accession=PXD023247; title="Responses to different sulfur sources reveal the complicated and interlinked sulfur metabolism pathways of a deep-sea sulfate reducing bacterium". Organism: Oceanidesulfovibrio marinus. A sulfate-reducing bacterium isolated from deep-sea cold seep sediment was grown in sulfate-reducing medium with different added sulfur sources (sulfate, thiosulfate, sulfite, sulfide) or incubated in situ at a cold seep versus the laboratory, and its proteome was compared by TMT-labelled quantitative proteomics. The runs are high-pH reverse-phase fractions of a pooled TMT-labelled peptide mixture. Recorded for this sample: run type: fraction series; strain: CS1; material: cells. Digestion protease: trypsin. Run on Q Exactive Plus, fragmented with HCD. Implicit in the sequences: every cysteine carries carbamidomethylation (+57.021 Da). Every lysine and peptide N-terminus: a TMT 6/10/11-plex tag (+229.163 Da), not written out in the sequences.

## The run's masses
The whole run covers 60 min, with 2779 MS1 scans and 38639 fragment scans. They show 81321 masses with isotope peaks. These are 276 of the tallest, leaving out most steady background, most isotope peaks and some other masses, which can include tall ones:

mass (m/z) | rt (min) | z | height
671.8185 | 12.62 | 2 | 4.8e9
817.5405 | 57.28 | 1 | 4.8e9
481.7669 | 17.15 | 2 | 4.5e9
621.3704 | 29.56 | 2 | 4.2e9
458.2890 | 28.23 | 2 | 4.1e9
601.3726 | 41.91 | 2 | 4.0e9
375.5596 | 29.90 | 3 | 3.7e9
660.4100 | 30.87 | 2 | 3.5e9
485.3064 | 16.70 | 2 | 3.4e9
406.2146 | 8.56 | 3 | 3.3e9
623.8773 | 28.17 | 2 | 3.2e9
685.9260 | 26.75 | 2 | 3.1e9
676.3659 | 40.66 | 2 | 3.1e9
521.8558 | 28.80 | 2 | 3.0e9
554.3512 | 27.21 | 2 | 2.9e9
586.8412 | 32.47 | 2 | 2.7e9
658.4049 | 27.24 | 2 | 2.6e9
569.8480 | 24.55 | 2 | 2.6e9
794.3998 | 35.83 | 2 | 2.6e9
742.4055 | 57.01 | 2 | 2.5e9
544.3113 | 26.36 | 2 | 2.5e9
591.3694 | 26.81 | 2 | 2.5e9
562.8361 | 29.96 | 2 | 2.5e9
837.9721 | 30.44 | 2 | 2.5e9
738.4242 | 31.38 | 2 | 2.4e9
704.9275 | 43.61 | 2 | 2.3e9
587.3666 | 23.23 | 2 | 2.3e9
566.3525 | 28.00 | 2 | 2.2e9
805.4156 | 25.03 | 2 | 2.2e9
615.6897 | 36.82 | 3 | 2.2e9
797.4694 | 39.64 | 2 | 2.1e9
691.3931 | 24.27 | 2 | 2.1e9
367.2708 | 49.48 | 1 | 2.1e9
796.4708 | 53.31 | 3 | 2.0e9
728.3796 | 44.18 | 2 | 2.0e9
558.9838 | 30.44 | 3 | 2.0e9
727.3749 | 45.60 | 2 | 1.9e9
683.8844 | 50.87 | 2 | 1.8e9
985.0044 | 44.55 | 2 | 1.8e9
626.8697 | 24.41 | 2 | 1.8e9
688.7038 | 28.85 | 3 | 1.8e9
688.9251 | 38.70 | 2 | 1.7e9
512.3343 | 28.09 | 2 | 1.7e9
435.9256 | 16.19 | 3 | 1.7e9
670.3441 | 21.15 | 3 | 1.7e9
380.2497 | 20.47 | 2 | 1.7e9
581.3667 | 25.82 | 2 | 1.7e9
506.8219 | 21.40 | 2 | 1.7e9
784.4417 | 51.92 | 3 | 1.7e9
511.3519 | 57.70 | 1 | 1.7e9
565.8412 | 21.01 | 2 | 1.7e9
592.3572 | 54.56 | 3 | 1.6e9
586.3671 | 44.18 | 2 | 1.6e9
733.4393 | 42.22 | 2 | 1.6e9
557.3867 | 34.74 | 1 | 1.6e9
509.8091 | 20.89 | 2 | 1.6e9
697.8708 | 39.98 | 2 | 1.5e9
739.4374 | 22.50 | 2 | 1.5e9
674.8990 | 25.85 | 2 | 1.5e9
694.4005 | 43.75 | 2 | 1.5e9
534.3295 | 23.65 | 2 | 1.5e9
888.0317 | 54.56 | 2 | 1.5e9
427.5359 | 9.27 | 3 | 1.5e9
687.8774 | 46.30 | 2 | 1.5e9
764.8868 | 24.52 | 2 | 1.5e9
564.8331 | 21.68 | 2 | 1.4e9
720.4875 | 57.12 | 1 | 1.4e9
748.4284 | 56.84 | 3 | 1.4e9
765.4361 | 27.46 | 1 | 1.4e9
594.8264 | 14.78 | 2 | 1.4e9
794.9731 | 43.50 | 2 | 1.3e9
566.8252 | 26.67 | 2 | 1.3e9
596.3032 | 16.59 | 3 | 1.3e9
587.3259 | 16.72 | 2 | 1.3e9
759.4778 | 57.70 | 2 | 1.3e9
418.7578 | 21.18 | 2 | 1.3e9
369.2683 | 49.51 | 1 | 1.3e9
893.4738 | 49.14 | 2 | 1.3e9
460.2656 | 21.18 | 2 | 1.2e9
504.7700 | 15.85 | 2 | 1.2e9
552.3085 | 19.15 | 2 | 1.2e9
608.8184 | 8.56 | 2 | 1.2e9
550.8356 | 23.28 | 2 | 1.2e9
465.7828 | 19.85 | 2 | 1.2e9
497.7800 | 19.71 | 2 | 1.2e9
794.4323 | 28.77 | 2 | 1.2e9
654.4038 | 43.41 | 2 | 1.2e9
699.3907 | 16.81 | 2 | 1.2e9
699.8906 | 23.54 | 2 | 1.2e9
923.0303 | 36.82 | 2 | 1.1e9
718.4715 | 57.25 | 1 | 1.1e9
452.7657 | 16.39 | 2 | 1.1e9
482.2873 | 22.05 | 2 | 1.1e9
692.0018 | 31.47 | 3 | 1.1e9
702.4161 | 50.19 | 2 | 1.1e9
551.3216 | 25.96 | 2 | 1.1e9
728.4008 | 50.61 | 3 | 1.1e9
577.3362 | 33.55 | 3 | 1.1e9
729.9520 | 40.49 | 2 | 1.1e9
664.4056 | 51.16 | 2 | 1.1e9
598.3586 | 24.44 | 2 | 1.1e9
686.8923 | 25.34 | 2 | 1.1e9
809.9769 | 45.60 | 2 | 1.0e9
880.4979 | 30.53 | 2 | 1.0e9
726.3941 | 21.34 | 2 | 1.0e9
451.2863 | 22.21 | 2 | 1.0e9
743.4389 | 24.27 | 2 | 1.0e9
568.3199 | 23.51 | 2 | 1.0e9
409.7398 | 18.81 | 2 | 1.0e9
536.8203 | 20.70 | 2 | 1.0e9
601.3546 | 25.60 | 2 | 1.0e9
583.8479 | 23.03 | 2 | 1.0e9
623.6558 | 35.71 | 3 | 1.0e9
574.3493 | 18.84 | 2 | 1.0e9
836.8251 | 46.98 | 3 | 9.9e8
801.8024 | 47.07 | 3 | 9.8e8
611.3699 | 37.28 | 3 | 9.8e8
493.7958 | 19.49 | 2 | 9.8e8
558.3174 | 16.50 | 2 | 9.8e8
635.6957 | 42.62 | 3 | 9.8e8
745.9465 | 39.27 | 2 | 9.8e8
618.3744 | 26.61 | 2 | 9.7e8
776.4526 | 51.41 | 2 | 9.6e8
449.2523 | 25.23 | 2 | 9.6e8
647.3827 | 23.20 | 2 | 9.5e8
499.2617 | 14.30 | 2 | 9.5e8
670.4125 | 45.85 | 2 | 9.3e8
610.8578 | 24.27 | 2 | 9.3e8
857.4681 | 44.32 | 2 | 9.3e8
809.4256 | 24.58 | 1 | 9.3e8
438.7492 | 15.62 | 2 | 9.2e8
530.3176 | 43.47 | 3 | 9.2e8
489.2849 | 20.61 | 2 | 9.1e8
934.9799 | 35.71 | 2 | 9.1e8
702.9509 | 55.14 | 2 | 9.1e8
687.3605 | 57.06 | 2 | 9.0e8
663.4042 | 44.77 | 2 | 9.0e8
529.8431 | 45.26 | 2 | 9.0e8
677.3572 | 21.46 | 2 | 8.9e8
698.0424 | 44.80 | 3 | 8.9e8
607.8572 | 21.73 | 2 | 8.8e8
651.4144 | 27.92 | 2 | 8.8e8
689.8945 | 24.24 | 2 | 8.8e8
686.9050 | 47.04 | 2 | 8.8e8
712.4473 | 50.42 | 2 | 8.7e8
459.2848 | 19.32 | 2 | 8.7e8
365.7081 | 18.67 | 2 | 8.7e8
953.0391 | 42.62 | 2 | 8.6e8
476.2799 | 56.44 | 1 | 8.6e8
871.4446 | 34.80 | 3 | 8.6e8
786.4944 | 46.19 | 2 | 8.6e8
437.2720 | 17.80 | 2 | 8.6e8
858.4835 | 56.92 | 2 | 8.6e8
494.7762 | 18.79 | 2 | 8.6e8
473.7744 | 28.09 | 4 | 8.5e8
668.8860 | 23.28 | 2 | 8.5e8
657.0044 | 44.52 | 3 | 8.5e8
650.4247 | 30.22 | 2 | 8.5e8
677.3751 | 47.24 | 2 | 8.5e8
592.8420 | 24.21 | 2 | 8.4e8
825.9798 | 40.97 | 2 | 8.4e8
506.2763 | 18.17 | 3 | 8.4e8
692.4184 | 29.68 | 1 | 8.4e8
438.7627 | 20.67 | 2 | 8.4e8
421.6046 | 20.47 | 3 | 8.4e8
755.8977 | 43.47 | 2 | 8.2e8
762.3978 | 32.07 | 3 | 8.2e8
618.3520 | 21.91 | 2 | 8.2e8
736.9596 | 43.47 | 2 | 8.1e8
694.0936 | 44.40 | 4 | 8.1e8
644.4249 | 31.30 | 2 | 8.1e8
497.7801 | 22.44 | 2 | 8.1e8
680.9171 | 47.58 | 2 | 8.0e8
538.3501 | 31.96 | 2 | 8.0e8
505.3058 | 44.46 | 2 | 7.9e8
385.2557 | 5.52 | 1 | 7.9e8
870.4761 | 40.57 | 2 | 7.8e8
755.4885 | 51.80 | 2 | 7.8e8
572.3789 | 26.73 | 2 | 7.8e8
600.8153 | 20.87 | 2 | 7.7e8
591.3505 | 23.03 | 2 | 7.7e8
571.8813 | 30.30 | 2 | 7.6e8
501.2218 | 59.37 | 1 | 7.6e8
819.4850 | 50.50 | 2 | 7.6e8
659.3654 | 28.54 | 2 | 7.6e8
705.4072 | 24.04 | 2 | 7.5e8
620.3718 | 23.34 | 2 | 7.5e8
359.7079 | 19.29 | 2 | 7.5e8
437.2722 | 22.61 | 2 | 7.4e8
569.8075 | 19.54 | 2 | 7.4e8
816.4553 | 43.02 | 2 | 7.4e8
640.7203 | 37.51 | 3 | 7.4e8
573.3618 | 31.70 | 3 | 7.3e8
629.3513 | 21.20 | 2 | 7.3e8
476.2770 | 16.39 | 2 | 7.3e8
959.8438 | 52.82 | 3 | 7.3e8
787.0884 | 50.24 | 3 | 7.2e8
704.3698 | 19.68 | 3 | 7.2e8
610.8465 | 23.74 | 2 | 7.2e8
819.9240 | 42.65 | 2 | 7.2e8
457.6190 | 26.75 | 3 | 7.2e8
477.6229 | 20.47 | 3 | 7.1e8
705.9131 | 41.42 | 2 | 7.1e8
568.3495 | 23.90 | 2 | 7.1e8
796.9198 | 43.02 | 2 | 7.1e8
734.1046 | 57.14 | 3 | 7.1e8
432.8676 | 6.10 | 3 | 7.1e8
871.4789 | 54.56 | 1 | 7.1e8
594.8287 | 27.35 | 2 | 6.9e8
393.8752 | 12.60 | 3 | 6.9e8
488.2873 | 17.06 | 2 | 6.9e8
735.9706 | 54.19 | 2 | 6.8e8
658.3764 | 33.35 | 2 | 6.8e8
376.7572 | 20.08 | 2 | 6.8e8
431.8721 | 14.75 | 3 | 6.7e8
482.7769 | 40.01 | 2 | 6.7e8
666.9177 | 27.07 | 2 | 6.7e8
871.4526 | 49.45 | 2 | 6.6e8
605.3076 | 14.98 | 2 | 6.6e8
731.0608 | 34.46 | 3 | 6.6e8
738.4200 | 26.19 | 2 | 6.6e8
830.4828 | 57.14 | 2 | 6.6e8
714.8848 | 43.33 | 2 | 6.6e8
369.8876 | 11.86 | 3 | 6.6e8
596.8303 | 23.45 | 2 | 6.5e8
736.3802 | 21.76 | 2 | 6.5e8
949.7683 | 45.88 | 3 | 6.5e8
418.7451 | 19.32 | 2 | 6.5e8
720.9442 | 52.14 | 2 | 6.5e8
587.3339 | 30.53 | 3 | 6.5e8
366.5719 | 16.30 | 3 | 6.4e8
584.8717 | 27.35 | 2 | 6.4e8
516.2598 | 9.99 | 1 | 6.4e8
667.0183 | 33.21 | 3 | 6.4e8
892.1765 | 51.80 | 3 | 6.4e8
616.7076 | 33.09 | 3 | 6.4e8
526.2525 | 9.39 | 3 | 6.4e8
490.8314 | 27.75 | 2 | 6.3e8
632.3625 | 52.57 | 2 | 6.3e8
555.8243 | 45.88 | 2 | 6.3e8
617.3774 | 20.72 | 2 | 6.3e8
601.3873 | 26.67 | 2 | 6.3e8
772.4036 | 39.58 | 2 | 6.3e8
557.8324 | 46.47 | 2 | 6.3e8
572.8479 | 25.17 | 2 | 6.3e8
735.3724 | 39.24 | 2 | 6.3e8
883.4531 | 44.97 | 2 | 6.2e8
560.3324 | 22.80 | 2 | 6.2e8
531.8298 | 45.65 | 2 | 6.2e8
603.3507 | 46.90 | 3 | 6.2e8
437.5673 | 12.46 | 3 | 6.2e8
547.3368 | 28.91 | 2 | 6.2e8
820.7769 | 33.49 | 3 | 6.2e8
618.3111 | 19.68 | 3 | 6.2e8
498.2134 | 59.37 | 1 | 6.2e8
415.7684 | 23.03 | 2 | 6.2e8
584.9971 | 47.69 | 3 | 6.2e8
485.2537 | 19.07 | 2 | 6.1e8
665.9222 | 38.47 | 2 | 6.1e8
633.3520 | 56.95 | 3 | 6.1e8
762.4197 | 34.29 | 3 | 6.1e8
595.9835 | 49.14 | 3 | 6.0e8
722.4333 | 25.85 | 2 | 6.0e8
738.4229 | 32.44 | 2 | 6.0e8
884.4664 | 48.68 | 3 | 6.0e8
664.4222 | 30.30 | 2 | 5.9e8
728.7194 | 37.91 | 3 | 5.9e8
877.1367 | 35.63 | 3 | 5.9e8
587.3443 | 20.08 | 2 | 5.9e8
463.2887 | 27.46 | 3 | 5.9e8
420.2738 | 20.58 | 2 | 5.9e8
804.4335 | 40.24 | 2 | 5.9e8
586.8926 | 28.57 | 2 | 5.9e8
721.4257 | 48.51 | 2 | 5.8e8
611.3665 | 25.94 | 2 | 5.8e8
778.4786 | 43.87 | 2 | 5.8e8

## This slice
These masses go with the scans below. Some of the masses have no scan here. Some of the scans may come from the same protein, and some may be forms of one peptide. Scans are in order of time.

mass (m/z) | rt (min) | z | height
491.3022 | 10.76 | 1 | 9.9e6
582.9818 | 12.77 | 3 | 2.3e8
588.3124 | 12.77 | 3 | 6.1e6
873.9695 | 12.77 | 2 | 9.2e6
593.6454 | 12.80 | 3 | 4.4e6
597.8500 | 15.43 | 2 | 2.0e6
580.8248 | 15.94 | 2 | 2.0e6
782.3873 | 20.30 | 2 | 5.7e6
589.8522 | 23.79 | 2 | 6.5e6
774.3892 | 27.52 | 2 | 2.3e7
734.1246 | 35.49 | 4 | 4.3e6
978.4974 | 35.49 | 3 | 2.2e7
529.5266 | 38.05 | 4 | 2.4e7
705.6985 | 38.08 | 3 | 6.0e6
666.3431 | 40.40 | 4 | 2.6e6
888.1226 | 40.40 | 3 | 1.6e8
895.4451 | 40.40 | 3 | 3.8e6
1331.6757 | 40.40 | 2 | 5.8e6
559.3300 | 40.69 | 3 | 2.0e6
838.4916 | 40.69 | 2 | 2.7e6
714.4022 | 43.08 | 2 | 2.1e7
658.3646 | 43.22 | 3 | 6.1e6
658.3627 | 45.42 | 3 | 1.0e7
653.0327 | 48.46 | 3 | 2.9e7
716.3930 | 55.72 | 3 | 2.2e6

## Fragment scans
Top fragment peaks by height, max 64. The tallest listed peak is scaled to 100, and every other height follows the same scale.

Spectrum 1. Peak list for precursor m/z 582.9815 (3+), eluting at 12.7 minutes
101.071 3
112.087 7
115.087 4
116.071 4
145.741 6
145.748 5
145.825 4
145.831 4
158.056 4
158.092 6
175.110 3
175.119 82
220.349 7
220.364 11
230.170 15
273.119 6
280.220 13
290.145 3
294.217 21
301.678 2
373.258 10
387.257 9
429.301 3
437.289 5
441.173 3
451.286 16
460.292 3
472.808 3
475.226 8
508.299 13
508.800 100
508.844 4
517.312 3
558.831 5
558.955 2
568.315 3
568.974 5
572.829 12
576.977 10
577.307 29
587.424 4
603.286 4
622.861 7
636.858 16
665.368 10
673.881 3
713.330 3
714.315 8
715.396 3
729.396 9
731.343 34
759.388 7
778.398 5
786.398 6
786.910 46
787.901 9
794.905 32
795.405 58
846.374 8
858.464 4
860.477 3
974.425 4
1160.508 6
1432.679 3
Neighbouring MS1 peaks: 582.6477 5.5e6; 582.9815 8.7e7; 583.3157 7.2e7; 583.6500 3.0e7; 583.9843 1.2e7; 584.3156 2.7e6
Peptide call: KWQDQQGQDR (near certain)
Protein: Single-stranded DNA-binding protein (DQK91_13305, A0A6P1ZJ08)
Annotation: {"101.07": "imm(Q)", "112.09": "imm(R-NH3)", "158.09": "y_1-NH3+", "175.12": "y_1+", "230.17": "cleaved tag", "273.12": "y_2-NH3+", "290.15": "y_2+", "294.22": "b_1++", "387.26": "b_2++", "451.29": "b_3++", "475.23": "y_4+", "508.80": "b_4++", "572.83": "b_5++", "576.98": "precursor-H2O+++", "577.31": "precursor-NH3+++", "587.42": "b_1+", "603.29": "y_5+", "636.86": "b_6++", "665.37": "b_7++", "713.33": "y_6-H2O+", "714.32": "y_6-NH3+", "729.40": "b_8++", "731.34": "y_6+", "778.40": "b_9-NH3++", "786.91": "b_9++", "846.37": "y_7+", "974.43": "y_8+", "1160.51": "y_9+"}

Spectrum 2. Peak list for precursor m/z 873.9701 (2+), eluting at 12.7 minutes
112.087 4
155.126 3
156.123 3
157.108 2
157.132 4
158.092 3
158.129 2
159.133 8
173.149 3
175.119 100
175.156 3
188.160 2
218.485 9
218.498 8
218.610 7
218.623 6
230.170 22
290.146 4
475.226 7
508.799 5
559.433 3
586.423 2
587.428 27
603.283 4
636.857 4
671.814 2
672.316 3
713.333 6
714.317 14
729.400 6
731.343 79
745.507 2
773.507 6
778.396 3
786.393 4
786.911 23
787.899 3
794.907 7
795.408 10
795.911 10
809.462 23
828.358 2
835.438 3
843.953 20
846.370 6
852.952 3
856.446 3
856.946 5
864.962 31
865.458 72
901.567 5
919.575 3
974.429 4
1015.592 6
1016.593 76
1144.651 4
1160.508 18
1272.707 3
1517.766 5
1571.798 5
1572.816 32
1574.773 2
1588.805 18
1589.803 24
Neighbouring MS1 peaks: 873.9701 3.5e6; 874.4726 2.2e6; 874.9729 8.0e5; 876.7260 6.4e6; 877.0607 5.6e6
Same neutral mass as scan 1, at another charge and at about the same time. The peaks in common include scan 1's y_1+, y_2+, y_4+, y_5+, y_6+, y_7+, y_8+ and y_9+.
Peptide call: KWQDQQGQDR (near certain)
Protein: Single-stranded DNA-binding protein (DQK91_13305, A0A6P1ZJ08)
Annotation: {"112.09": "imm(R-NH3)", "157.11": "y_1-H2O+", "158.09": "y_1-NH3+", "175.12": "y_1+", "230.17": "cleaved tag", "290.15": "y_2+", "475.23": "y_4+", "559.43": "a_1+", "587.43": "b_1+", "603.28": "y_5+", "636.86": "b_6++", "713.33": "y_6-H2O+", "714.32": "y_6-NH3+", "729.40": "b_8++", "731.34": "y_6+", "745.51": "a_2+", "773.51": "b_2+", "778.40": "b_9-NH3++", "786.91": "b_9++", "828.36": "y_7-H2O+", "846.37": "y_7+", "864.96": "precursor-H2O++", "865.46": "precursor-NH3++", "901.57": "b_3+", "974.43": "y_8+", "1016.59": "b_4+", "1144.65": "b_5+", "1160.51": "y_9+", "1272.71": "b_6+", "1572.82": "b_9+"}

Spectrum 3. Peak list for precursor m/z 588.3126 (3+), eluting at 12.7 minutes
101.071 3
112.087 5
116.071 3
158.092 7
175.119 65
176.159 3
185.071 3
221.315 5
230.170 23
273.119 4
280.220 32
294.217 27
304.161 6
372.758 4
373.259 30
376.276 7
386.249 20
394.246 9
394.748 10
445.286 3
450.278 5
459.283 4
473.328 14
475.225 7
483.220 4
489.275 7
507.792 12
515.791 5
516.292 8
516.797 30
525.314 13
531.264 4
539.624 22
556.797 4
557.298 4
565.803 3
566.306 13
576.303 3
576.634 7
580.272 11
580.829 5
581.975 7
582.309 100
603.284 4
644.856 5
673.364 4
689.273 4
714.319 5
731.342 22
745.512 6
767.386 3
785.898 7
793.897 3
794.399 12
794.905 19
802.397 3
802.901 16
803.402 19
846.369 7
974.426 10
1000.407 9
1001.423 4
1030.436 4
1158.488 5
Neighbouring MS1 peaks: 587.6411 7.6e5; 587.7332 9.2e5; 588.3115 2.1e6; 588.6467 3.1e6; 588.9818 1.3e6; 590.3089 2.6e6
Compared with scan 2, the neutral mass is about 15.99 Da heavier. The peaks in common include scan 2's y_1+, y_4+, y_5+, y_6+, y_7+ and y_8+. Shifted by that mass, divided by the ion's charge: scan 2's b_6++ to 644.86, b_9++ to 794.91.
Peptide call: KW(+15.99)QDQQGQDR (very likely)
Protein: Single-stranded DNA-binding protein (DQK91_13305, A0A6P1ZJ08)
Annotation: {"101.07": "imm(Q)", "112.09": "imm(R-NH3)", "158.09": "y_1-NH3+", "175.12": "y_1+", "230.17": "cleaved tag", "273.12": "y_2-NH3+", "294.22": "b_1++", "386.25": "b_2-H2O++", "450.28": "b_3-H2O++", "459.28": "b_3++", "475.23": "y_4+", "507.79": "b_4-H2O++", "516.80": "b_4++", "580.83": "b_5++", "582.31": "precursor-H2O+++", "603.28": "y_5+", "644.86": "b_6++", "673.36": "b_7++", "714.32": "y_6-NH3+", "731.34": "y_6+", "785.90": "b_9-H2O++", "794.91": "b_9++", "846.37": "y_7+", "974.43": "y_8+", "1158.49": "y_9-H2O+"}

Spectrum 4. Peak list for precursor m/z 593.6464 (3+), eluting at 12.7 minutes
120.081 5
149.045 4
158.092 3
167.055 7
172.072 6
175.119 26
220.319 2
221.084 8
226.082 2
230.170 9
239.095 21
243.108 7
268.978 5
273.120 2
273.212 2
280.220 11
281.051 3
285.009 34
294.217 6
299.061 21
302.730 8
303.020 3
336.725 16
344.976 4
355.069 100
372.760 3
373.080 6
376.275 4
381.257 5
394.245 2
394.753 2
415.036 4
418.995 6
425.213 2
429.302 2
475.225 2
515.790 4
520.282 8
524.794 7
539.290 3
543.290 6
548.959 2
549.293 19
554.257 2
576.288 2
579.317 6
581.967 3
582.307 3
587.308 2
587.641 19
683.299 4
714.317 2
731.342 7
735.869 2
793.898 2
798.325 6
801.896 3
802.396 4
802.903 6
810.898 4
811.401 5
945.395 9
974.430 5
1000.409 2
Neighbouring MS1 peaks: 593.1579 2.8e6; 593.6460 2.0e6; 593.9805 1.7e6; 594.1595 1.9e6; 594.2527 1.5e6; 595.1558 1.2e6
Compared with scan 2, the neutral mass is about 31.99 Da heavier. Shared peaks include that scan's y_1+, y_4+, y_6+ and y_8+. Moved by the same mass, divided by the ion's charge: that scan's b_9++ to 802.90.
Peptide call: KW(+31.99)QDQQGQDR (very likely)
Protein: Single-stranded DNA-binding protein (DQK91_13305, A0A6P1ZJ08)
Annotation: {"158.09": "y_1-NH3+", "175.12": "y_1+", "230.17": "cleaved tag", "273.12": "y_2-NH3+", "294.22": "b_1++", "394.25": "b_2-H2O++", "475.23": "y_4+", "515.79": "b_4-H2O++", "524.79": "b_4++", "587.64": "precursor-H2O+++", "714.32": "y_6-NH3+", "731.34": "y_6+", "793.90": "b_9-H2O++", "802.90": "b_9++", "974.43": "y_8+"}

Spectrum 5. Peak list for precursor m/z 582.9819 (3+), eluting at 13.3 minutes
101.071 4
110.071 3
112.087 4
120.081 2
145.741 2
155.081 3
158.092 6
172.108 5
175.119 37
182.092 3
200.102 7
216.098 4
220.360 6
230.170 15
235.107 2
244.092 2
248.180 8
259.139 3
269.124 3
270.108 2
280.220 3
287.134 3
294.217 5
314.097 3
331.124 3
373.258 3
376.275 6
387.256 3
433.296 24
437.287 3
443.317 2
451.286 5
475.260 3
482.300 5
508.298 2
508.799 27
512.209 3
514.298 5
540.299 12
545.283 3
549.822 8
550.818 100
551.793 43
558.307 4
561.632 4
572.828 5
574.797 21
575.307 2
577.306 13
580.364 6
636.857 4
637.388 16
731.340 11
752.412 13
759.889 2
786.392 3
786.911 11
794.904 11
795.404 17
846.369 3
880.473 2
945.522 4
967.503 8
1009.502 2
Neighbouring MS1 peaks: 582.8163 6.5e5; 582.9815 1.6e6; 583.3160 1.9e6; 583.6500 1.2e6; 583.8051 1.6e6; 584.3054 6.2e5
Same precursor as scan 1. The peaks in common include scan 1's b_3++, b_4++, b_5++, b_6++, b_9++, y_1+, y_6+ and y_7+.
Peptide call: KWQDQQGQDR (near certain)
Protein: Single-stranded DNA-binding protein (DQK91_13305, A0A6P1ZJ08)
Annotation: {"101.07": "imm(Q)", "112.09": "imm(R-NH3)", "158.09": "y_1-NH3+", "175.12": "y_1+", "230.17": "cleaved tag", "294.22": "b_1++", "387.26": "b_2++", "451.29": "b_3++", "508.80": "b_4++", "572.83": "b_5++", "577.31": "precursor-NH3+++", "636.86": "b_6++", "731.34": "y_6+", "786.91": "b_9++", "846.37": "y_7+"}

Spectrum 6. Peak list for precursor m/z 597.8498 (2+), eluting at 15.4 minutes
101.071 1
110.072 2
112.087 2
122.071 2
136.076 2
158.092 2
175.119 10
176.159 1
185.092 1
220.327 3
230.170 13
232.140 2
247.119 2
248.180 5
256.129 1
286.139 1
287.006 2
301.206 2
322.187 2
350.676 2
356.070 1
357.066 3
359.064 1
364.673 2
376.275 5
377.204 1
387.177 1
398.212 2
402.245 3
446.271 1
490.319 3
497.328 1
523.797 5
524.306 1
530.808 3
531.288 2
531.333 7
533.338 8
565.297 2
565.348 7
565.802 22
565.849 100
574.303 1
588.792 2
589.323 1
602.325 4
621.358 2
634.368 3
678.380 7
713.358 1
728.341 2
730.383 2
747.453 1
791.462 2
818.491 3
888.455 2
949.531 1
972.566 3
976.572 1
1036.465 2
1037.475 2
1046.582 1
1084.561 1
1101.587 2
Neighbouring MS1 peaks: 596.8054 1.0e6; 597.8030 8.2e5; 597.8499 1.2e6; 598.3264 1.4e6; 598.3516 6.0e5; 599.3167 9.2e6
Peptide call: M(+15.99)AGSLNK (likely)
Protein: Single-stranded DNA-binding protein (DQK91_13305, A0A6P1ZJ08), if the peptide is right
Annotation: {"230.17": "cleaved tag", "376.28": "y_1+", "377.20": "b_1+", "490.32": "y_2+", "565.85": "precursor-CH4SO++", "747.45": "y_5+", "818.49": "y_6+"}

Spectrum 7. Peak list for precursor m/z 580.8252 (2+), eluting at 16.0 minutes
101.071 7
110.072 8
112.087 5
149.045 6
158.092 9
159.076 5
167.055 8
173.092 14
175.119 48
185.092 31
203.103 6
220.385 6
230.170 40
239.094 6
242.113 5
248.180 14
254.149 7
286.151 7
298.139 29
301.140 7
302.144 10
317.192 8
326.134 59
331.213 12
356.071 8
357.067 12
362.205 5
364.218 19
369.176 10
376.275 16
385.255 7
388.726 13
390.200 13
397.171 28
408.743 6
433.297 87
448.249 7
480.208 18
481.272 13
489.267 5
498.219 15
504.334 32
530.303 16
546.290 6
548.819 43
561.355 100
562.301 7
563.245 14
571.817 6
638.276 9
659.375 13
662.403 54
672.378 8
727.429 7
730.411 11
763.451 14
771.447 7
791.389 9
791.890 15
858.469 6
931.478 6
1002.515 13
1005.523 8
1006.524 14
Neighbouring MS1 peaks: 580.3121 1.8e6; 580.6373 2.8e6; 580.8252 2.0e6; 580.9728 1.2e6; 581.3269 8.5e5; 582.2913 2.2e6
Peptide call: CVGLAQQR (very likely)
Protein: DUF3987 domain-containing protein (E8L03_11420, A0ABX6NFW2)
Annotation: {"101.07": "imm(Q)", "112.09": "imm(R-NH3)", "158.09": "y_1-NH3+", "175.12": "y_1+", "230.17": "cleaved tag", "286.15": "y_2-NH3+", "362.21": "a_1+", "390.20": "b_1+", "489.27": "b_2+", "546.29": "b_3+", "571.82": "precursor-H2O++", "659.38": "b_4+", "672.38": "y_6+", "730.41": "b_5+", "771.45": "y_7+", "858.47": "b_6+"}

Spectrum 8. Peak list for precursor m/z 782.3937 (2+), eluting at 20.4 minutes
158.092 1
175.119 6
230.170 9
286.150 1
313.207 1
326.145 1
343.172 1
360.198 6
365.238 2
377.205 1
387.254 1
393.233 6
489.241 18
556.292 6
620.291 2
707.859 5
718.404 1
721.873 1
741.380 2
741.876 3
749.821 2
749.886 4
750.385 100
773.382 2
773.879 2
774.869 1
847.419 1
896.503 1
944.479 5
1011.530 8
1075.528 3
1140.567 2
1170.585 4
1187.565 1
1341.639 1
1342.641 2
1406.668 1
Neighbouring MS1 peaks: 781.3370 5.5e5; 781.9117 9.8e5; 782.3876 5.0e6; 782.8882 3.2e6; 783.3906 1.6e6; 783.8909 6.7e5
Peptide call: M(+15.99)QDNILDEGQR (very likely)
Protein: DUF47 family protein (DQK91_16095, A0A6P1ZH52)
Annotation: {"158.09": "y_1-NH3+", "175.12": "y_1+", "230.17": "cleaved tag", "286.15": "y_2-NH3+", "343.17": "y_3-NH3+", "360.20": "y_3+", "377.21": "b_1+", "489.24": "y_4+", "556.29": "b_3-CH4SO+", "620.29": "b_3+", "750.39": "precursor-CH4SO++", "773.38": "precursor-H2O++", "773.88": "precursor-H2O++ M+1", "847.42": "b_5+", "896.50": "b_6-CH4SO+", "944.48": "y_8+", "1011.53": "b_7-CH4SO+", "1075.53": "b_7+", "1140.57": "b_8-CH4SO+", "1187.57": "y_10+"}

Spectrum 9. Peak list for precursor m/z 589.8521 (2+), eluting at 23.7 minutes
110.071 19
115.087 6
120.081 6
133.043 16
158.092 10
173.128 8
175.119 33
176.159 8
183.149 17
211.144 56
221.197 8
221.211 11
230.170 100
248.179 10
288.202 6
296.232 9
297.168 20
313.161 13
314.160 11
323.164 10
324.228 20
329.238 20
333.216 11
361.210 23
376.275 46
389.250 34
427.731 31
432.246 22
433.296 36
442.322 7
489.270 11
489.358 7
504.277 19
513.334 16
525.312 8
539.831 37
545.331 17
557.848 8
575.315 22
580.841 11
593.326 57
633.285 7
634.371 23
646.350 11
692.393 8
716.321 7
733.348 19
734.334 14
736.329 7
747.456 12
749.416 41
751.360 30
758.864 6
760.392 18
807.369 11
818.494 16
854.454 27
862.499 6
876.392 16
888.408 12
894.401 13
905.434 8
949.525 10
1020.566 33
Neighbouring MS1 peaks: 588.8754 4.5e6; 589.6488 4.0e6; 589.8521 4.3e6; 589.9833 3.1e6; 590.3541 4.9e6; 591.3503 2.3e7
Peptide call: MAGSLNK (toss-up)
Protein: Single-stranded DNA-binding protein (DQK91_13305, A0A6P1ZJ08), if the peptide is right
Annotation: {"230.17": "cleaved tag", "333.22": "a_1+", "361.21": "b_1+", "376.28": "y_1+", "432.25": "b_2+", "489.27": "b_3+", "580.84": "precursor-H2O++", "747.46": "y_5+", "818.49": "y_6+"}

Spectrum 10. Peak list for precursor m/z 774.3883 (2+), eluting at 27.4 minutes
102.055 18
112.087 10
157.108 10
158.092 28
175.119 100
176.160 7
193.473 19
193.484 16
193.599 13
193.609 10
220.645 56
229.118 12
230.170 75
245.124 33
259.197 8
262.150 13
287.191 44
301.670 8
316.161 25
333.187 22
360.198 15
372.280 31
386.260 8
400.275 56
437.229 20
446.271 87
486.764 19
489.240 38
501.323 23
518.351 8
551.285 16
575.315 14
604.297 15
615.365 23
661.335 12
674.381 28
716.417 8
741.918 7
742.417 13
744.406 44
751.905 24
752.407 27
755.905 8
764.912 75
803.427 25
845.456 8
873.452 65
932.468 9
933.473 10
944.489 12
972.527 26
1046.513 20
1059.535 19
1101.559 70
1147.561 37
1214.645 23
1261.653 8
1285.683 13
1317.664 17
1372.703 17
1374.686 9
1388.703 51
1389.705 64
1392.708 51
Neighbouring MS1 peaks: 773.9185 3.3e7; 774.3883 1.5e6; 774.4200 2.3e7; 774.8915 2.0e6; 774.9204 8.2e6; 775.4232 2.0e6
Compared with scan 8, this peptide measures about 16.01 Da lighter. Shared peaks include scan 8's y_1+, y_3+ and y_4+. Moved by the same mass: that scan's b_7+ to 1059.54.
Peptide call: MQDNILDEGQR (very likely)
Protein: DUF47 family protein (DQK91_16095, A0A6P1ZH52)
Annotation: {"102.06": "imm(E)", "112.09": "imm(R-NH3)", "157.11": "y_1-H2O+", "158.09": "y_1-NH3+", "175.12": "y_1+", "230.17": "cleaved tag", "360.20": "y_3+", "489.24": "y_4+", "604.30": "b_3+", "1059.54": "b_7+"}
Further peaks fit a co-eluting peptide: GLTNEEVEIASR [z=2] - y_2+ 262.15, y_3+ 333.19, b_2+ 400.28, y_4+ 446.27, b_3+ 501.32, y_5+ 575.32, b_4+ 615.37, y_6+ 674.38, b_5+ 744.41, y_7+ 803.43, b_6+ 873.45, y_8+ 932.47, y_9+ 1046.51, b_8+ 1101.56, y_10+ 1147.56, b_9+ 1214.65, b_10+ 1285.68

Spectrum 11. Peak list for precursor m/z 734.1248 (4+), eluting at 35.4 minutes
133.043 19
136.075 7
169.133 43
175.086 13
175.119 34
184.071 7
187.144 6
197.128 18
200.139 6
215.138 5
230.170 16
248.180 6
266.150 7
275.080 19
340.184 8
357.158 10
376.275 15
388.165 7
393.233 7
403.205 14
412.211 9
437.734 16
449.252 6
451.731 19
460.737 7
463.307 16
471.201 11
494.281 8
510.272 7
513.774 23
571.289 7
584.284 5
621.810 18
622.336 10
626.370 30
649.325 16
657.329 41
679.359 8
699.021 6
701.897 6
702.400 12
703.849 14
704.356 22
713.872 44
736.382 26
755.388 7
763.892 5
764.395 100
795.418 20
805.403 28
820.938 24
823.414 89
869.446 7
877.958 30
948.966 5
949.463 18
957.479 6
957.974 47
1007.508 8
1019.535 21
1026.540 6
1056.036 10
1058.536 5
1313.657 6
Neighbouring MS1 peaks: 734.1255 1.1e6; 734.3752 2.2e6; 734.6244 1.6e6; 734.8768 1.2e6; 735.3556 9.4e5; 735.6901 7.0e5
Peptide call: YTQGGSPVCNLTLATDESYKDR (near certain)
Protein: Single-stranded DNA-binding protein (DQK91_13305, A0A6P1ZJ08)
Annotation: {"133.04": "imm(C(cam))", "136.08": "imm(Y)", "169.13": "int PV-CO", "175.12": "y_1+", "187.14": "int LT-CO", "197.13": "int PV", "215.14": "int LT", "230.17": "cleaved tag", "275.08": "int CN", "357.16": "int PVC", "388.17": "int CNL", "393.23": "b_1+", "449.25": "y_5++", "471.20": "int PVCN", "494.28": "b_2+", "513.77": "y_6++", "571.29": "y_7++", "584.28": "int PVCNL", "621.81": "y_8++", "622.34": "b_3+", "657.33": "y_9++", "679.36": "b_4+", "704.36": "y_16+++", "713.87": "y_10++", "736.38": "b_5+", "755.39": "y_11-H2O++", "764.40": "y_11++", "795.42": "a_6+", "805.40": "b_6-H2O+", "820.94": "y_12++", "823.41": "b_6+", "869.45": "y_13-NH3++", "877.96": "y_13++", "948.97": "y_14-H2O++", "949.46": "y_14-NH3++", "957.97": "y_14++", "1007.51": "y_15++", "1019.54": "b_8+", "1026.54": "y_6+", "1056.04": "y_16++", "1313.66": "y_9+"}

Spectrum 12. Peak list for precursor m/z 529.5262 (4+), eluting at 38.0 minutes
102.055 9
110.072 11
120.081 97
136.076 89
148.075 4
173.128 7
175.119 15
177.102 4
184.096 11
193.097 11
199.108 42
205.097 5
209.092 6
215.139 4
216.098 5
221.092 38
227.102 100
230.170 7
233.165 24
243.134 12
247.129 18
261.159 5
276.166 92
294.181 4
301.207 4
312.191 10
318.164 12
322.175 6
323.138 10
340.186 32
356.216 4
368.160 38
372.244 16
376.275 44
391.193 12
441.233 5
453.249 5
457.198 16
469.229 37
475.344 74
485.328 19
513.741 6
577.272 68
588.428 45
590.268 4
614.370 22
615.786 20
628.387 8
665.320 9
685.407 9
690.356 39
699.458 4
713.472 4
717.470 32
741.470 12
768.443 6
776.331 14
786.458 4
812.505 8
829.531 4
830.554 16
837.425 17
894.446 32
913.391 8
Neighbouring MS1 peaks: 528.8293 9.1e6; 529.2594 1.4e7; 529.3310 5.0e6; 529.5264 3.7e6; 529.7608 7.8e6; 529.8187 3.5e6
Peptide call: AALEATVGFLHGEHYDR (near certain)
Protein: DUF47 family protein (DQK91_16095, A0A6P1ZH52)
Annotation: {"102.06": "imm(E)", "110.07": "imm(H)", "120.08": "imm(F)", "136.08": "imm(Y)", "175.12": "y_1+", "230.17": "cleaved tag", "301.21": "b_1+", "372.24": "b_2+", "457.20": "y_7++", "485.33": "b_3+", "513.74": "y_8++", "590.27": "y_4+", "614.37": "b_4+", "615.79": "y_10++", "665.32": "y_11++", "685.41": "b_5+", "768.44": "b_6-H2O+", "776.33": "y_6+", "786.46": "b_6+", "913.39": "y_7+"}

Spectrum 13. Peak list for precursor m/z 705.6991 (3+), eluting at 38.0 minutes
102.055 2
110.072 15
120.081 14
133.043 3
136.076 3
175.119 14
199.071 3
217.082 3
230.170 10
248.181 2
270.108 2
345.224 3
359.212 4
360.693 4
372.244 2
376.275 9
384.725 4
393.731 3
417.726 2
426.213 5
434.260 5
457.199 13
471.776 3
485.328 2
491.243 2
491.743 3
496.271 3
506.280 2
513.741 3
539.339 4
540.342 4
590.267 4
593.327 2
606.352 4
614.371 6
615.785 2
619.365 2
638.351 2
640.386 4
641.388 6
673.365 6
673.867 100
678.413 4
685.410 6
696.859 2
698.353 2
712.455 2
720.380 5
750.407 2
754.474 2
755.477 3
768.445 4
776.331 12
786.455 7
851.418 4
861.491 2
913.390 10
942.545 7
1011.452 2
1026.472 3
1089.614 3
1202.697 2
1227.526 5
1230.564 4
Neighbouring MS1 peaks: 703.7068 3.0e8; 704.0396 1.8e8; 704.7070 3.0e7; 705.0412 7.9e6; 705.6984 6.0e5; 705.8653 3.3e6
Same neutral mass as scan 12, in a different charge state and at about the same time. Recurring here: scan 12's b_6+, y_1+, y_4+, y_6+, y_7+, y_7++, y_8++ and y_10++.
Peptide call: AALEATVGFLHGEHYDR (near certain)
Protein: DUF47 family protein (DQK91_16095, A0A6P1ZH52)
Annotation: {"102.06": "imm(E)", "110.07": "imm(H)", "120.08": "imm(F)", "136.08": "imm(Y)", "175.12": "y_1+", "230.17": "cleaved tag", "372.24": "b_2+", "457.20": "y_7++", "485.33": "b_3+", "513.74": "y_8++", "590.27": "y_4+", "614.37": "b_4+", "615.79": "y_10++", "685.41": "b_5+", "768.45": "b_6-H2O+", "776.33": "y_6+", "786.46": "b_6+", "913.39": "y_7+", "942.55": "b_8+", "1026.47": "y_8+", "1089.61": "b_9+", "1202.70": "b_10+", "1230.56": "y_10+"}

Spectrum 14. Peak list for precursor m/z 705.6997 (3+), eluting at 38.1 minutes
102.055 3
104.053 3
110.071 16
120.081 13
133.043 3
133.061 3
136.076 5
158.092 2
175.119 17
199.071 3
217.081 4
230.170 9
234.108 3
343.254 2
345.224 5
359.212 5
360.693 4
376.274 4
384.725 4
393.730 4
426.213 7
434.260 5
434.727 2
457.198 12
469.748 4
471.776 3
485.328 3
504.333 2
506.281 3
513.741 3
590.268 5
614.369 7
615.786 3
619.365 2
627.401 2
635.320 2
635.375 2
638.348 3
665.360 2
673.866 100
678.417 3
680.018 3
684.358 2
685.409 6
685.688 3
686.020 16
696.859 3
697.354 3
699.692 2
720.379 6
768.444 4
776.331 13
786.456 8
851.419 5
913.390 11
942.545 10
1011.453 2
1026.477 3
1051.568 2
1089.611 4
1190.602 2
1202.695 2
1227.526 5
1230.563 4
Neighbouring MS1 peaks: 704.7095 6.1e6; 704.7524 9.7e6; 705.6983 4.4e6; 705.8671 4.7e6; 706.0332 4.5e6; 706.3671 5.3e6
Same neutral mass as scan 12, in a different charge state and at about the same time. Shared peaks include that scan's b_6+, y_1+, y_4+, y_6+, y_7+, y_7++, y_8++ and y_10++.
Peptide call: AALEATVGFLHGEHYDR (near certain)
Protein: DUF47 family protein (DQK91_16095, A0A6P1ZH52)
Annotation: {"102.06": "imm(E)", "110.07": "imm(H)", "120.08": "imm(F)", "136.08": "imm(Y)", "158.09": "y_1-NH3+", "175.12": "y_1+", "230.17": "cleaved tag", "457.20": "y_7++", "485.33": "b_3+", "513.74": "y_8++", "590.27": "y_4+", "614.37": "b_4+", "615.79": "y_10++", "685.41": "b_5+", "699.69": "precursor-H2O+++", "768.44": "b_6-H2O+", "776.33": "y_6+", "786.46": "b_6+", "913.39": "y_7+", "942.55": "b_8+", "1026.48": "y_8+", "1089.61": "b_9+", "1202.70": "b_10+", "1230.56": "y_10+"}

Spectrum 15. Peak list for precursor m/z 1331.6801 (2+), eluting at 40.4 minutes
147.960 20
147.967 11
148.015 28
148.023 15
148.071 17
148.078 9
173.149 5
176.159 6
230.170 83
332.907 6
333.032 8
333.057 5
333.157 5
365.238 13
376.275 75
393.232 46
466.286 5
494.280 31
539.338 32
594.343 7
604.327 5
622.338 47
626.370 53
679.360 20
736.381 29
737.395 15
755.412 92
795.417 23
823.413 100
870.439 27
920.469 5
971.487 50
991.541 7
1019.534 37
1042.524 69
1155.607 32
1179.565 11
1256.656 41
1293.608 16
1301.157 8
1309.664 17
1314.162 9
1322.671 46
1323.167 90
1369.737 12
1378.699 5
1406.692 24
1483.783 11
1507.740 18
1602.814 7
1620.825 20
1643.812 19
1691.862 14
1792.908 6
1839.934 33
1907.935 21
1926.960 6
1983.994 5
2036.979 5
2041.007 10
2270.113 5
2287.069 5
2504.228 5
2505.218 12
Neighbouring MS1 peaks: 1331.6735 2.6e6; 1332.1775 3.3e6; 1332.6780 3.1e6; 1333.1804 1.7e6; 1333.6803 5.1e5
Against scan 11, the neutral mass is about 271.12 Da lighter. Shared peaks include that scan's b_1+, b_2+, b_3+, b_4+, b_5+, b_6+ and b_8+. Shifted by that mass: that scan's y_6+ to 755.41 (y_4+ here), y_9+ to 1042.52 (y_7+ here).
Peptide call: YTQGGSPVCNLTLATDESYK (near certain)
Protein: Single-stranded DNA-binding protein (DQK91_13305, A0A6P1ZJ08)
Annotation: {"230.17": "cleaved tag", "365.24": "a_1+", "376.28": "y_1+", "393.23": "b_1+", "466.29": "a_2+", "494.28": "b_2+", "539.34": "y_2+", "594.34": "a_3+", "604.33": "b_3-H2O+", "622.34": "b_3+", "626.37": "y_3+", "679.36": "b_4+", "736.38": "b_5+", "737.40": "y_4-H2O+", "755.41": "y_4+", "795.42": "a_6+", "823.41": "b_6+", "870.44": "y_5+", "920.47": "b_7+", "971.49": "y_6+", "991.54": "a_8+", "1019.53": "b_8+", "1042.52": "y_7+", "1155.61": "y_8+", "1179.57": "b_9+", "1256.66": "y_9+", "1293.61": "b_10+", "1322.67": "precursor-H2O++", "1323.17": "precursor-NH3++", "1369.74": "y_10+", "1378.70": "a_11+", "1406.69": "b_11+", "1483.78": "y_11+", "1507.74": "b_12+", "1602.81": "b_13-H2O+", "1620.83": "b_13+", "1643.81": "y_12+", "1691.86": "b_14+", "1792.91": "b_15+", "1839.93": "y_14+", "1907.94": "b_16+", "1926.96": "y_15+", "1983.99": "y_16+", "2036.98": "b_17+", "2041.01": "y_17+", "2270.11": "y_19+", "2287.07": "b_19+"}

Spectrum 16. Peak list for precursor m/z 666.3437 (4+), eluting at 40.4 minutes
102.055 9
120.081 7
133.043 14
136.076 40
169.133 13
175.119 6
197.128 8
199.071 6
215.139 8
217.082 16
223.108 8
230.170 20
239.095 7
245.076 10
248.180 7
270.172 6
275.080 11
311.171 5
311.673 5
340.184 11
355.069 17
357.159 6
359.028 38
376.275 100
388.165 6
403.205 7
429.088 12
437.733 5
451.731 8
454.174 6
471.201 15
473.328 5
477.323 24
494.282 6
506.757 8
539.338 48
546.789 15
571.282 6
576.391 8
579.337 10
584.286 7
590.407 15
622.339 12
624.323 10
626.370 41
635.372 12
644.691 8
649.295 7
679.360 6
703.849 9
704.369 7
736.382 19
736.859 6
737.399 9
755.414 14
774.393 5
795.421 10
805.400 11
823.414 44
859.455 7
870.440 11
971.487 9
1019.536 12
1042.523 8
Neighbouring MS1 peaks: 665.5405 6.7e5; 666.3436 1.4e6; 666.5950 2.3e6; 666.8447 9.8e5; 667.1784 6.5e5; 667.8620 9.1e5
The same neutral mass as scan 15, at another charge and at about the same time. Shared peaks include that scan's b_8+, y_1+, y_2+, y_3+, y_4+, y_5+, y_6+ and y_7+.
Peptide call: YTQGGSPVCNLTLATDESYK (near certain)
Protein: Single-stranded DNA-binding protein (DQK91_13305, A0A6P1ZJ08)
Annotation: {"102.06": "imm(E)", "133.04": "imm(C(cam))", "136.08": "imm(Y)", "169.13": "int PV-CO", "197.13": "int PV", "199.07": "int TD-H2O", "215.14": "int LT", "217.08": "int TD", "230.17": "cleaved tag", "245.08": "int DE", "270.17": "y_2++", "275.08": "int CN", "357.16": "int PVC", "376.28": "y_1+", "388.17": "int CNL", "471.20": "int PVCN", "494.28": "b_2+", "539.34": "y_2+", "584.29": "int PVCNL", "622.34": "b_3+", "626.37": "y_3+", "679.36": "b_4+", "736.38": "b_5+", "737.40": "y_4-H2O+", "755.41": "y_4+", "795.42": "a_6+", "805.40": "b_6-H2O+", "823.41": "b_6+", "870.44": "y_5+", "971.49": "y_6+", "1019.54": "b_8+", "1042.52": "y_7+"}

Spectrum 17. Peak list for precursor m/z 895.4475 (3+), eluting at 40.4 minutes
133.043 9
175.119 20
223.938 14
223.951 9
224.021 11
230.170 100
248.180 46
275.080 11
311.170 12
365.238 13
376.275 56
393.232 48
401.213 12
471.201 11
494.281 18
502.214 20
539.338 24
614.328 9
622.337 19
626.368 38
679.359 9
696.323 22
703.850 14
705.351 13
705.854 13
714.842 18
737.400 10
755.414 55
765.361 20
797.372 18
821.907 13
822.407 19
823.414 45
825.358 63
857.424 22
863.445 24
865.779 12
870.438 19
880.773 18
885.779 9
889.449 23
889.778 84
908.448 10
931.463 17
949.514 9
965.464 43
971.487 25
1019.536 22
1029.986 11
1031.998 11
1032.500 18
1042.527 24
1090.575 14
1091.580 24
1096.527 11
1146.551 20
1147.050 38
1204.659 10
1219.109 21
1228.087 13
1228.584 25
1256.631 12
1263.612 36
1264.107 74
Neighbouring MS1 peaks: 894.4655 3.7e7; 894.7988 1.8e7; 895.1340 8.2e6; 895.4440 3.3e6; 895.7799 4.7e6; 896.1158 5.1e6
Peptide call: unidentified

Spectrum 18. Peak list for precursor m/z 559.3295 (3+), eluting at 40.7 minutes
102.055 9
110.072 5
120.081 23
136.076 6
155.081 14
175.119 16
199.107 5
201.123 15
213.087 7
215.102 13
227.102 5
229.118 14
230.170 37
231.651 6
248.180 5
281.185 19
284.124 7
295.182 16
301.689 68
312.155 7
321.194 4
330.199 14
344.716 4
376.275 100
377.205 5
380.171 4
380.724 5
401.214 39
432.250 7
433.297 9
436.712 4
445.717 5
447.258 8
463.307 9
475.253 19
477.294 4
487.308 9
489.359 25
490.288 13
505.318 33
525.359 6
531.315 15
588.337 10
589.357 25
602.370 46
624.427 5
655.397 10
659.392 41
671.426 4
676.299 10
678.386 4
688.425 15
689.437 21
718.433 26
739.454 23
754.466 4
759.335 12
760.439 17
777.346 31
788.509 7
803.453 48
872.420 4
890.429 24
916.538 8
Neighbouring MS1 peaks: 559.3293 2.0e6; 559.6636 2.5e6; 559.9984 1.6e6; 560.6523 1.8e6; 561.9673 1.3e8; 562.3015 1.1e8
Peptide call: M(+15.99)IVVDITGPEK (near certain)
Protein: Peptide deformylase (def, A0ABX6NK44)
Annotation: {"102.06": "imm(E)", "155.08": "int GP", "199.11": "int PE-CO", "201.12": "int DI-CO", "215.10": "int VD", "227.10": "int PE", "229.12": "int DI", "230.17": "cleaved tag", "284.12": "int GPE", "301.69": "y_3++", "321.19": "y_4-H2O++", "330.20": "y_4++", "376.28": "y_1+", "377.21": "b_1+", "380.72": "y_5++", "487.31": "y_2-H2O+", "490.29": "b_2+", "505.32": "y_2+", "525.36": "b_3-CH4SO+", "589.36": "b_3+", "602.37": "y_3+", "624.43": "b_4-CH4SO+", "659.39": "y_4+", "688.43": "b_4+", "739.45": "b_5-CH4SO+", "760.44": "y_5+", "803.45": "b_5+", "916.54": "b_6+"}

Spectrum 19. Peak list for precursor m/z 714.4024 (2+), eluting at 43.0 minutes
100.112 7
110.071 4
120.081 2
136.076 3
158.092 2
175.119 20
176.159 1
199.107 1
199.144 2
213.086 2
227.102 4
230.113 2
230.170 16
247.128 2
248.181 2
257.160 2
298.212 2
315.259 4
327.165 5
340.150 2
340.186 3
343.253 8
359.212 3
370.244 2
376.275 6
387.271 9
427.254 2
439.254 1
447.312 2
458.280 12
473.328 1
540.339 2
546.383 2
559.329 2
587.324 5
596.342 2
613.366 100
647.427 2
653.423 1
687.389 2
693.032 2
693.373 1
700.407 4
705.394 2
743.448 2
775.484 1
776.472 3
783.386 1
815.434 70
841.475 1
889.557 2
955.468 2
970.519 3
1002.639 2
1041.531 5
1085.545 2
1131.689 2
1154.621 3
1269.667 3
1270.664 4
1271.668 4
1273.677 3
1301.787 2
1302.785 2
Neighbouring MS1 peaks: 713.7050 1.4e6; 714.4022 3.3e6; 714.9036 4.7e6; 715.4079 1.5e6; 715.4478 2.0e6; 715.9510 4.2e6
Peptide call: LDELDPELVR (near certain)
Protein: L-threonylcarbamoyladenylate synthase (DQK91_08225, A0A6P1ZHC2)
Annotation: {"158.09": "y_1-NH3+", "175.12": "y_1+", "199.11": "int PE-CO", "213.09": "int DP", "227.10": "int PE", "230.17": "cleaved tag", "257.16": "y_2-NH3+", "315.26": "a_1+", "340.19": "int PEL", "343.25": "b_1+", "370.24": "y_3-NH3+", "387.27": "y_3+", "439.25": "int PELV", "458.28": "b_2+", "559.33": "a_3+", "587.32": "b_3+", "596.34": "y_5-NH3+", "613.37": "y_5+", "700.41": "b_4+", "705.39": "precursor-H2O++", "815.43": "b_5+", "841.48": "y_7+", "970.52": "y_8+", "1041.53": "b_7+", "1085.55": "y_9+", "1154.62": "b_8+"}

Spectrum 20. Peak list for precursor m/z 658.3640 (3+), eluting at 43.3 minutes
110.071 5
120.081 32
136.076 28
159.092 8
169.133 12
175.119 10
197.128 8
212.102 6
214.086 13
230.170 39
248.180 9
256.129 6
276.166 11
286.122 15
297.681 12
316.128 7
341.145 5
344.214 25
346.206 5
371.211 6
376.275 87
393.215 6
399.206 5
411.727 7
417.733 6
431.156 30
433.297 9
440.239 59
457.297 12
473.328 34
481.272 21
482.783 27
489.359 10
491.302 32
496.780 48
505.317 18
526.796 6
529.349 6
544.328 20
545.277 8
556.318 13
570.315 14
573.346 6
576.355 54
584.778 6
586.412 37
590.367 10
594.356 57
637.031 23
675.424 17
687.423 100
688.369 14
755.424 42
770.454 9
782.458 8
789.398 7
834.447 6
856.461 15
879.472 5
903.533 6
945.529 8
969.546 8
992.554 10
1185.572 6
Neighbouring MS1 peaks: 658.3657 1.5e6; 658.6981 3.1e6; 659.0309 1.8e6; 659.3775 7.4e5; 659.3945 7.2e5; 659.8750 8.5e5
Peptide call: NHLPMGLFM(+15.99)PVDK (near certain)
Protein: DUF47 family protein (DQK91_16095, A0A6P1ZH52)
Annotation: {"110.07": "imm(H)", "120.08": "imm(F)", "169.13": "int PV-CO", "197.13": "int PV", "230.17": "cleaved tag", "286.12": "int PMG", "297.68": "b_3++", "344.21": "b_1+", "346.21": "b_4++", "376.28": "y_1+", "399.21": "int LPMG", "411.73": "b_5++", "417.73": "y_5++", "440.24": "b_6++", "481.27": "b_2+", "491.30": "y_2+", "496.78": "b_7++", "570.32": "b_8++", "573.35": "y_3-NH3+", "590.37": "y_3+", "594.36": "b_3+", "637.03": "precursor-CH4SO+++", "687.42": "y_4+", "879.47": "b_6+", "992.55": "b_7+"}

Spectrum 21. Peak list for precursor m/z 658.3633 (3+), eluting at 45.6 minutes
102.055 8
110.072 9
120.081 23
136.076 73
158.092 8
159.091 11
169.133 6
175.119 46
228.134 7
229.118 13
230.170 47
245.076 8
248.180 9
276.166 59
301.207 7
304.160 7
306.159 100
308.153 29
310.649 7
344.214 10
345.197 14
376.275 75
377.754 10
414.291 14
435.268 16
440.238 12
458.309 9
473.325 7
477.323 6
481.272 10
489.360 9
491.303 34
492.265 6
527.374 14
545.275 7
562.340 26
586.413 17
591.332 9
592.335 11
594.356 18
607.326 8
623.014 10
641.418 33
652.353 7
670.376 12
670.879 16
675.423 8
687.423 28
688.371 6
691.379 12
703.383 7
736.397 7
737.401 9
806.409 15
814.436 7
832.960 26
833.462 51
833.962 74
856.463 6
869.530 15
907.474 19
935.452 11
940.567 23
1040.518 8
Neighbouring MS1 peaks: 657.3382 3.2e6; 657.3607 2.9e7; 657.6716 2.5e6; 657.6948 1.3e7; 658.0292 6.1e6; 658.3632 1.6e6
The same precursor as scan 20, but 2 min later. Recurring here: that scan's b_1+, b_2+, b_3+, b_6++, y_1+, y_2+ and y_4+.
Peptide call: NHLPMGLFM(+15.99)PVDK (very likely)
Protein: DUF47 family protein (DQK91_16095, A0A6P1ZH52)
Annotation: {"110.07": "imm(H)", "120.08": "imm(F)", "230.17": "cleaved tag", "344.21": "b_1+", "376.28": "y_1+", "440.24": "b_6++", "481.27": "b_2+", "491.30": "y_2+", "594.36": "b_3+", "652.35": "precursor-H2O+++", "687.42": "y_4+"}

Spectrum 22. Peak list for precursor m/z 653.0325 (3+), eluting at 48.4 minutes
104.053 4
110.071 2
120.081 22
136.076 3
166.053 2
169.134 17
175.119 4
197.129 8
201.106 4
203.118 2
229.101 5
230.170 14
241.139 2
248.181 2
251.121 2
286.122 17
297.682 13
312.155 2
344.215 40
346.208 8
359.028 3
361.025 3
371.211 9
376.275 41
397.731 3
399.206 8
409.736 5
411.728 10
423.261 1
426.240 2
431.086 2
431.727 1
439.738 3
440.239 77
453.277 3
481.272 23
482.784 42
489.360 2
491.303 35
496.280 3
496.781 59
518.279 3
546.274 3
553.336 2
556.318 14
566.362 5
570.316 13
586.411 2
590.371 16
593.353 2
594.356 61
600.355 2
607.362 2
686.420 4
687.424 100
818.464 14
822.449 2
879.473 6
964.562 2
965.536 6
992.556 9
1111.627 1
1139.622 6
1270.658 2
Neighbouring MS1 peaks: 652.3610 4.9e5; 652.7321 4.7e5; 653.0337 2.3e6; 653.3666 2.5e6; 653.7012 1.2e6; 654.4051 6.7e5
Compared with scan 21, this peptide measures about 15.99 Da lighter. Shared peaks include that scan's b_1+, b_2+, b_3+, b_6++, y_1+, y_2+ and y_4+.
Peptide call: NHLPMGLFMPVDK (near certain)
Protein: DUF47 family protein (DQK91_16095, A0A6P1ZH52)
Annotation: {"104.05": "imm(M)", "110.07": "imm(H)", "120.08": "imm(F)", "169.13": "int PV-CO", "197.13": "int PV", "201.11": "int PM-CO", "229.10": "int PM", "230.17": "cleaved tag", "241.14": "b_2++", "286.12": "int PMG", "297.68": "b_3++", "312.16": "int PVD", "344.22": "b_1+", "346.21": "b_4++", "376.28": "y_1+", "399.21": "int LPMG", "409.74": "y_5++", "411.73": "b_5++", "431.73": "b_6-NH3++", "440.24": "b_6++", "453.28": "a_2+", "481.27": "b_2+", "491.30": "y_2+", "496.78": "b_7++", "546.27": "int PMGLF", "566.36": "a_3+", "570.32": "b_8++", "590.37": "y_3+", "594.36": "b_3+", "687.42": "y_4+", "818.46": "y_5+", "822.45": "b_5+", "879.47": "b_6+", "964.56": "a_7+", "965.54": "y_6+", "992.56": "b_7+", "1111.63": "a_8+", "1139.62": "b_8+", "1270.66": "b_9+"}

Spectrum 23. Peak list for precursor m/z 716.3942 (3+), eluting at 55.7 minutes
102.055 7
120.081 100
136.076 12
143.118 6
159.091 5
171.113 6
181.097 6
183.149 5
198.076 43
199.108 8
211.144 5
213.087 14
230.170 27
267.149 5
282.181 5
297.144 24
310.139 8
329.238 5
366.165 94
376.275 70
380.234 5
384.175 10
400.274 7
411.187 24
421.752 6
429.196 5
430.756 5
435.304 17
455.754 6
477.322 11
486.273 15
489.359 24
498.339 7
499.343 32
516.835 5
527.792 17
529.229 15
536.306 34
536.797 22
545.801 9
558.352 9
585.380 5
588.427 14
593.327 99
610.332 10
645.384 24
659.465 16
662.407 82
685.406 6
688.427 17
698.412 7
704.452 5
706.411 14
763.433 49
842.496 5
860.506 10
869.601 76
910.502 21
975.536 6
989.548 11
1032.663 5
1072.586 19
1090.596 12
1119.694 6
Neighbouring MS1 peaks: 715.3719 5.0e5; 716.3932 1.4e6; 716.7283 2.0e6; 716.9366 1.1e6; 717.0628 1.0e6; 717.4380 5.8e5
Peptide call: GLVYPTETFFGLGCK (near certain)
Protein: L-threonylcarbamoyladenylate synthase (DQK91_08225, A0A6P1ZHC2)
Annotation: {"102.06": "imm(E)", "120.08": "imm(F)", "136.08": "imm(Y)", "143.12": "int GL-CO", "171.11": "int GL", "181.10": "int PT-H2O", "199.11": "int PT", "230.17": "cleaved tag", "376.28": "y_1+", "400.27": "b_2+", "429.20": "int PTET", "455.75": "y_6++", "499.34": "b_3+", "536.31": "y_2+", "593.33": "y_3+", "662.41": "b_4+", "706.41": "y_4+", "763.43": "y_5+", "842.50": "b_6-H2O+", "860.51": "b_6+", "910.50": "y_6+", "989.55": "b_7+", "1072.59": "b_8-H2O+", "1090.60": "b_8+"}

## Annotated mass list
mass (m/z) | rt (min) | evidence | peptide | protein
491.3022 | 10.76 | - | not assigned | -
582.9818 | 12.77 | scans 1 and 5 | KWQDQQGQDR | Single-stranded DNA-binding protein (A0A6P1ZJ08)
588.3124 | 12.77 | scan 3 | KW(+15.99)QDQQGQDR | Single-stranded DNA-binding protein (A0A6P1ZJ08)
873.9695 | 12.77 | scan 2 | KWQDQQGQDR | Single-stranded DNA-binding protein (A0A6P1ZJ08)
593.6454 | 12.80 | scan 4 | KW(+31.99)QDQQGQDR | Single-stranded DNA-binding protein (A0A6P1ZJ08)
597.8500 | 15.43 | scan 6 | M(+15.99)AGSLNK (uncertain) | Single-stranded DNA-binding protein (A0A6P1ZJ08), if the peptide is right
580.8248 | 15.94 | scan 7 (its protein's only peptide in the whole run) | CVGLAQQR | DUF3987 domain-containing protein (A0ABX6NFW2) (rests on one peptide)
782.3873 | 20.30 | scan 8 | M(+15.99)QDNILDEGQR | DUF47 family protein (A0A6P1ZH52)
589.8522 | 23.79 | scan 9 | MAGSLNK (uncertain) | Single-stranded DNA-binding protein (A0A6P1ZJ08), if the peptide is right
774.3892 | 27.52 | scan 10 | MQDNILDEGQR | DUF47 family protein (A0A6P1ZH52)
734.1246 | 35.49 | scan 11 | YTQGGSPVCNLTLATDESYKDR | Single-stranded DNA-binding protein (A0A6P1ZJ08)
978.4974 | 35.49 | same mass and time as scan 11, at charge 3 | YTQGGSPVCNLTLATDESYKDR | Single-stranded DNA-binding protein (A0A6P1ZJ08)
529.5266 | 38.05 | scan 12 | AALEATVGFLHGEHYDR | DUF47 family protein (A0A6P1ZH52)
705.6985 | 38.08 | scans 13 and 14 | AALEATVGFLHGEHYDR | DUF47 family protein (A0A6P1ZH52)
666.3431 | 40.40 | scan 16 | YTQGGSPVCNLTLATDESYK | Single-stranded DNA-binding protein (A0A6P1ZJ08)
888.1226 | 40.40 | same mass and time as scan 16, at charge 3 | YTQGGSPVCNLTLATDESYK | Single-stranded DNA-binding protein (A0A6P1ZJ08)
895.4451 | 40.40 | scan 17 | not assigned | -
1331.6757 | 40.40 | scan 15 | YTQGGSPVCNLTLATDESYK | Single-stranded DNA-binding protein (A0A6P1ZJ08)
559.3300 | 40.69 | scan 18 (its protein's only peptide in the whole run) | M(+15.99)IVVDITGPEK | def (rests on one peptide)
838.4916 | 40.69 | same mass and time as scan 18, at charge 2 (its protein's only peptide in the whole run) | M(+15.99)IVVDITGPEK | def (rests on one peptide)
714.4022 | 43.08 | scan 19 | LDELDPELVR | L-threonylcarbamoyladenylate synthase (A0A6P1ZHC2)
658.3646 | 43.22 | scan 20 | NHLPMGLFM(+15.99)PVDK | DUF47 family protein (A0A6P1ZH52)
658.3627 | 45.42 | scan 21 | NHLPMGLFM(+15.99)PVDK | DUF47 family protein (A0A6P1ZH52)
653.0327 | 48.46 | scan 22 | NHLPMGLFMPVDK | DUF47 family protein (A0A6P1ZH52)
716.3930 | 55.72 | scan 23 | GLVYPTETFFGLGCK | L-threonylcarbamoyladenylate synthase (A0A6P1ZHC2)

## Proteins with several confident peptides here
- Scans 1, 2, 3, 4, 5, 11, 15 and 16: 3 peptides of Single-stranded DNA-binding protein (DQK91_13305, A0A6P1ZJ08). These scans cover residues 22-43 and 86-95 of its 173 residues. Scans 6 and 9 may belong here too.
- Scans 8, 10, 12, 13, 14, 20, 21 and 22: 3 peptides of DUF47 family protein (DQK91_16095, A0A6P1ZH52). These scans cover residues 74-86, 95-105 and 141-157 of its 225 residues.
- Scans 19 and 23: 2 peptides of L-threonylcarbamoyladenylate synthase (DQK91_08225, A0A6P1ZHC2). These scans cover residues 69-83 and 201-210 of its 261 residues.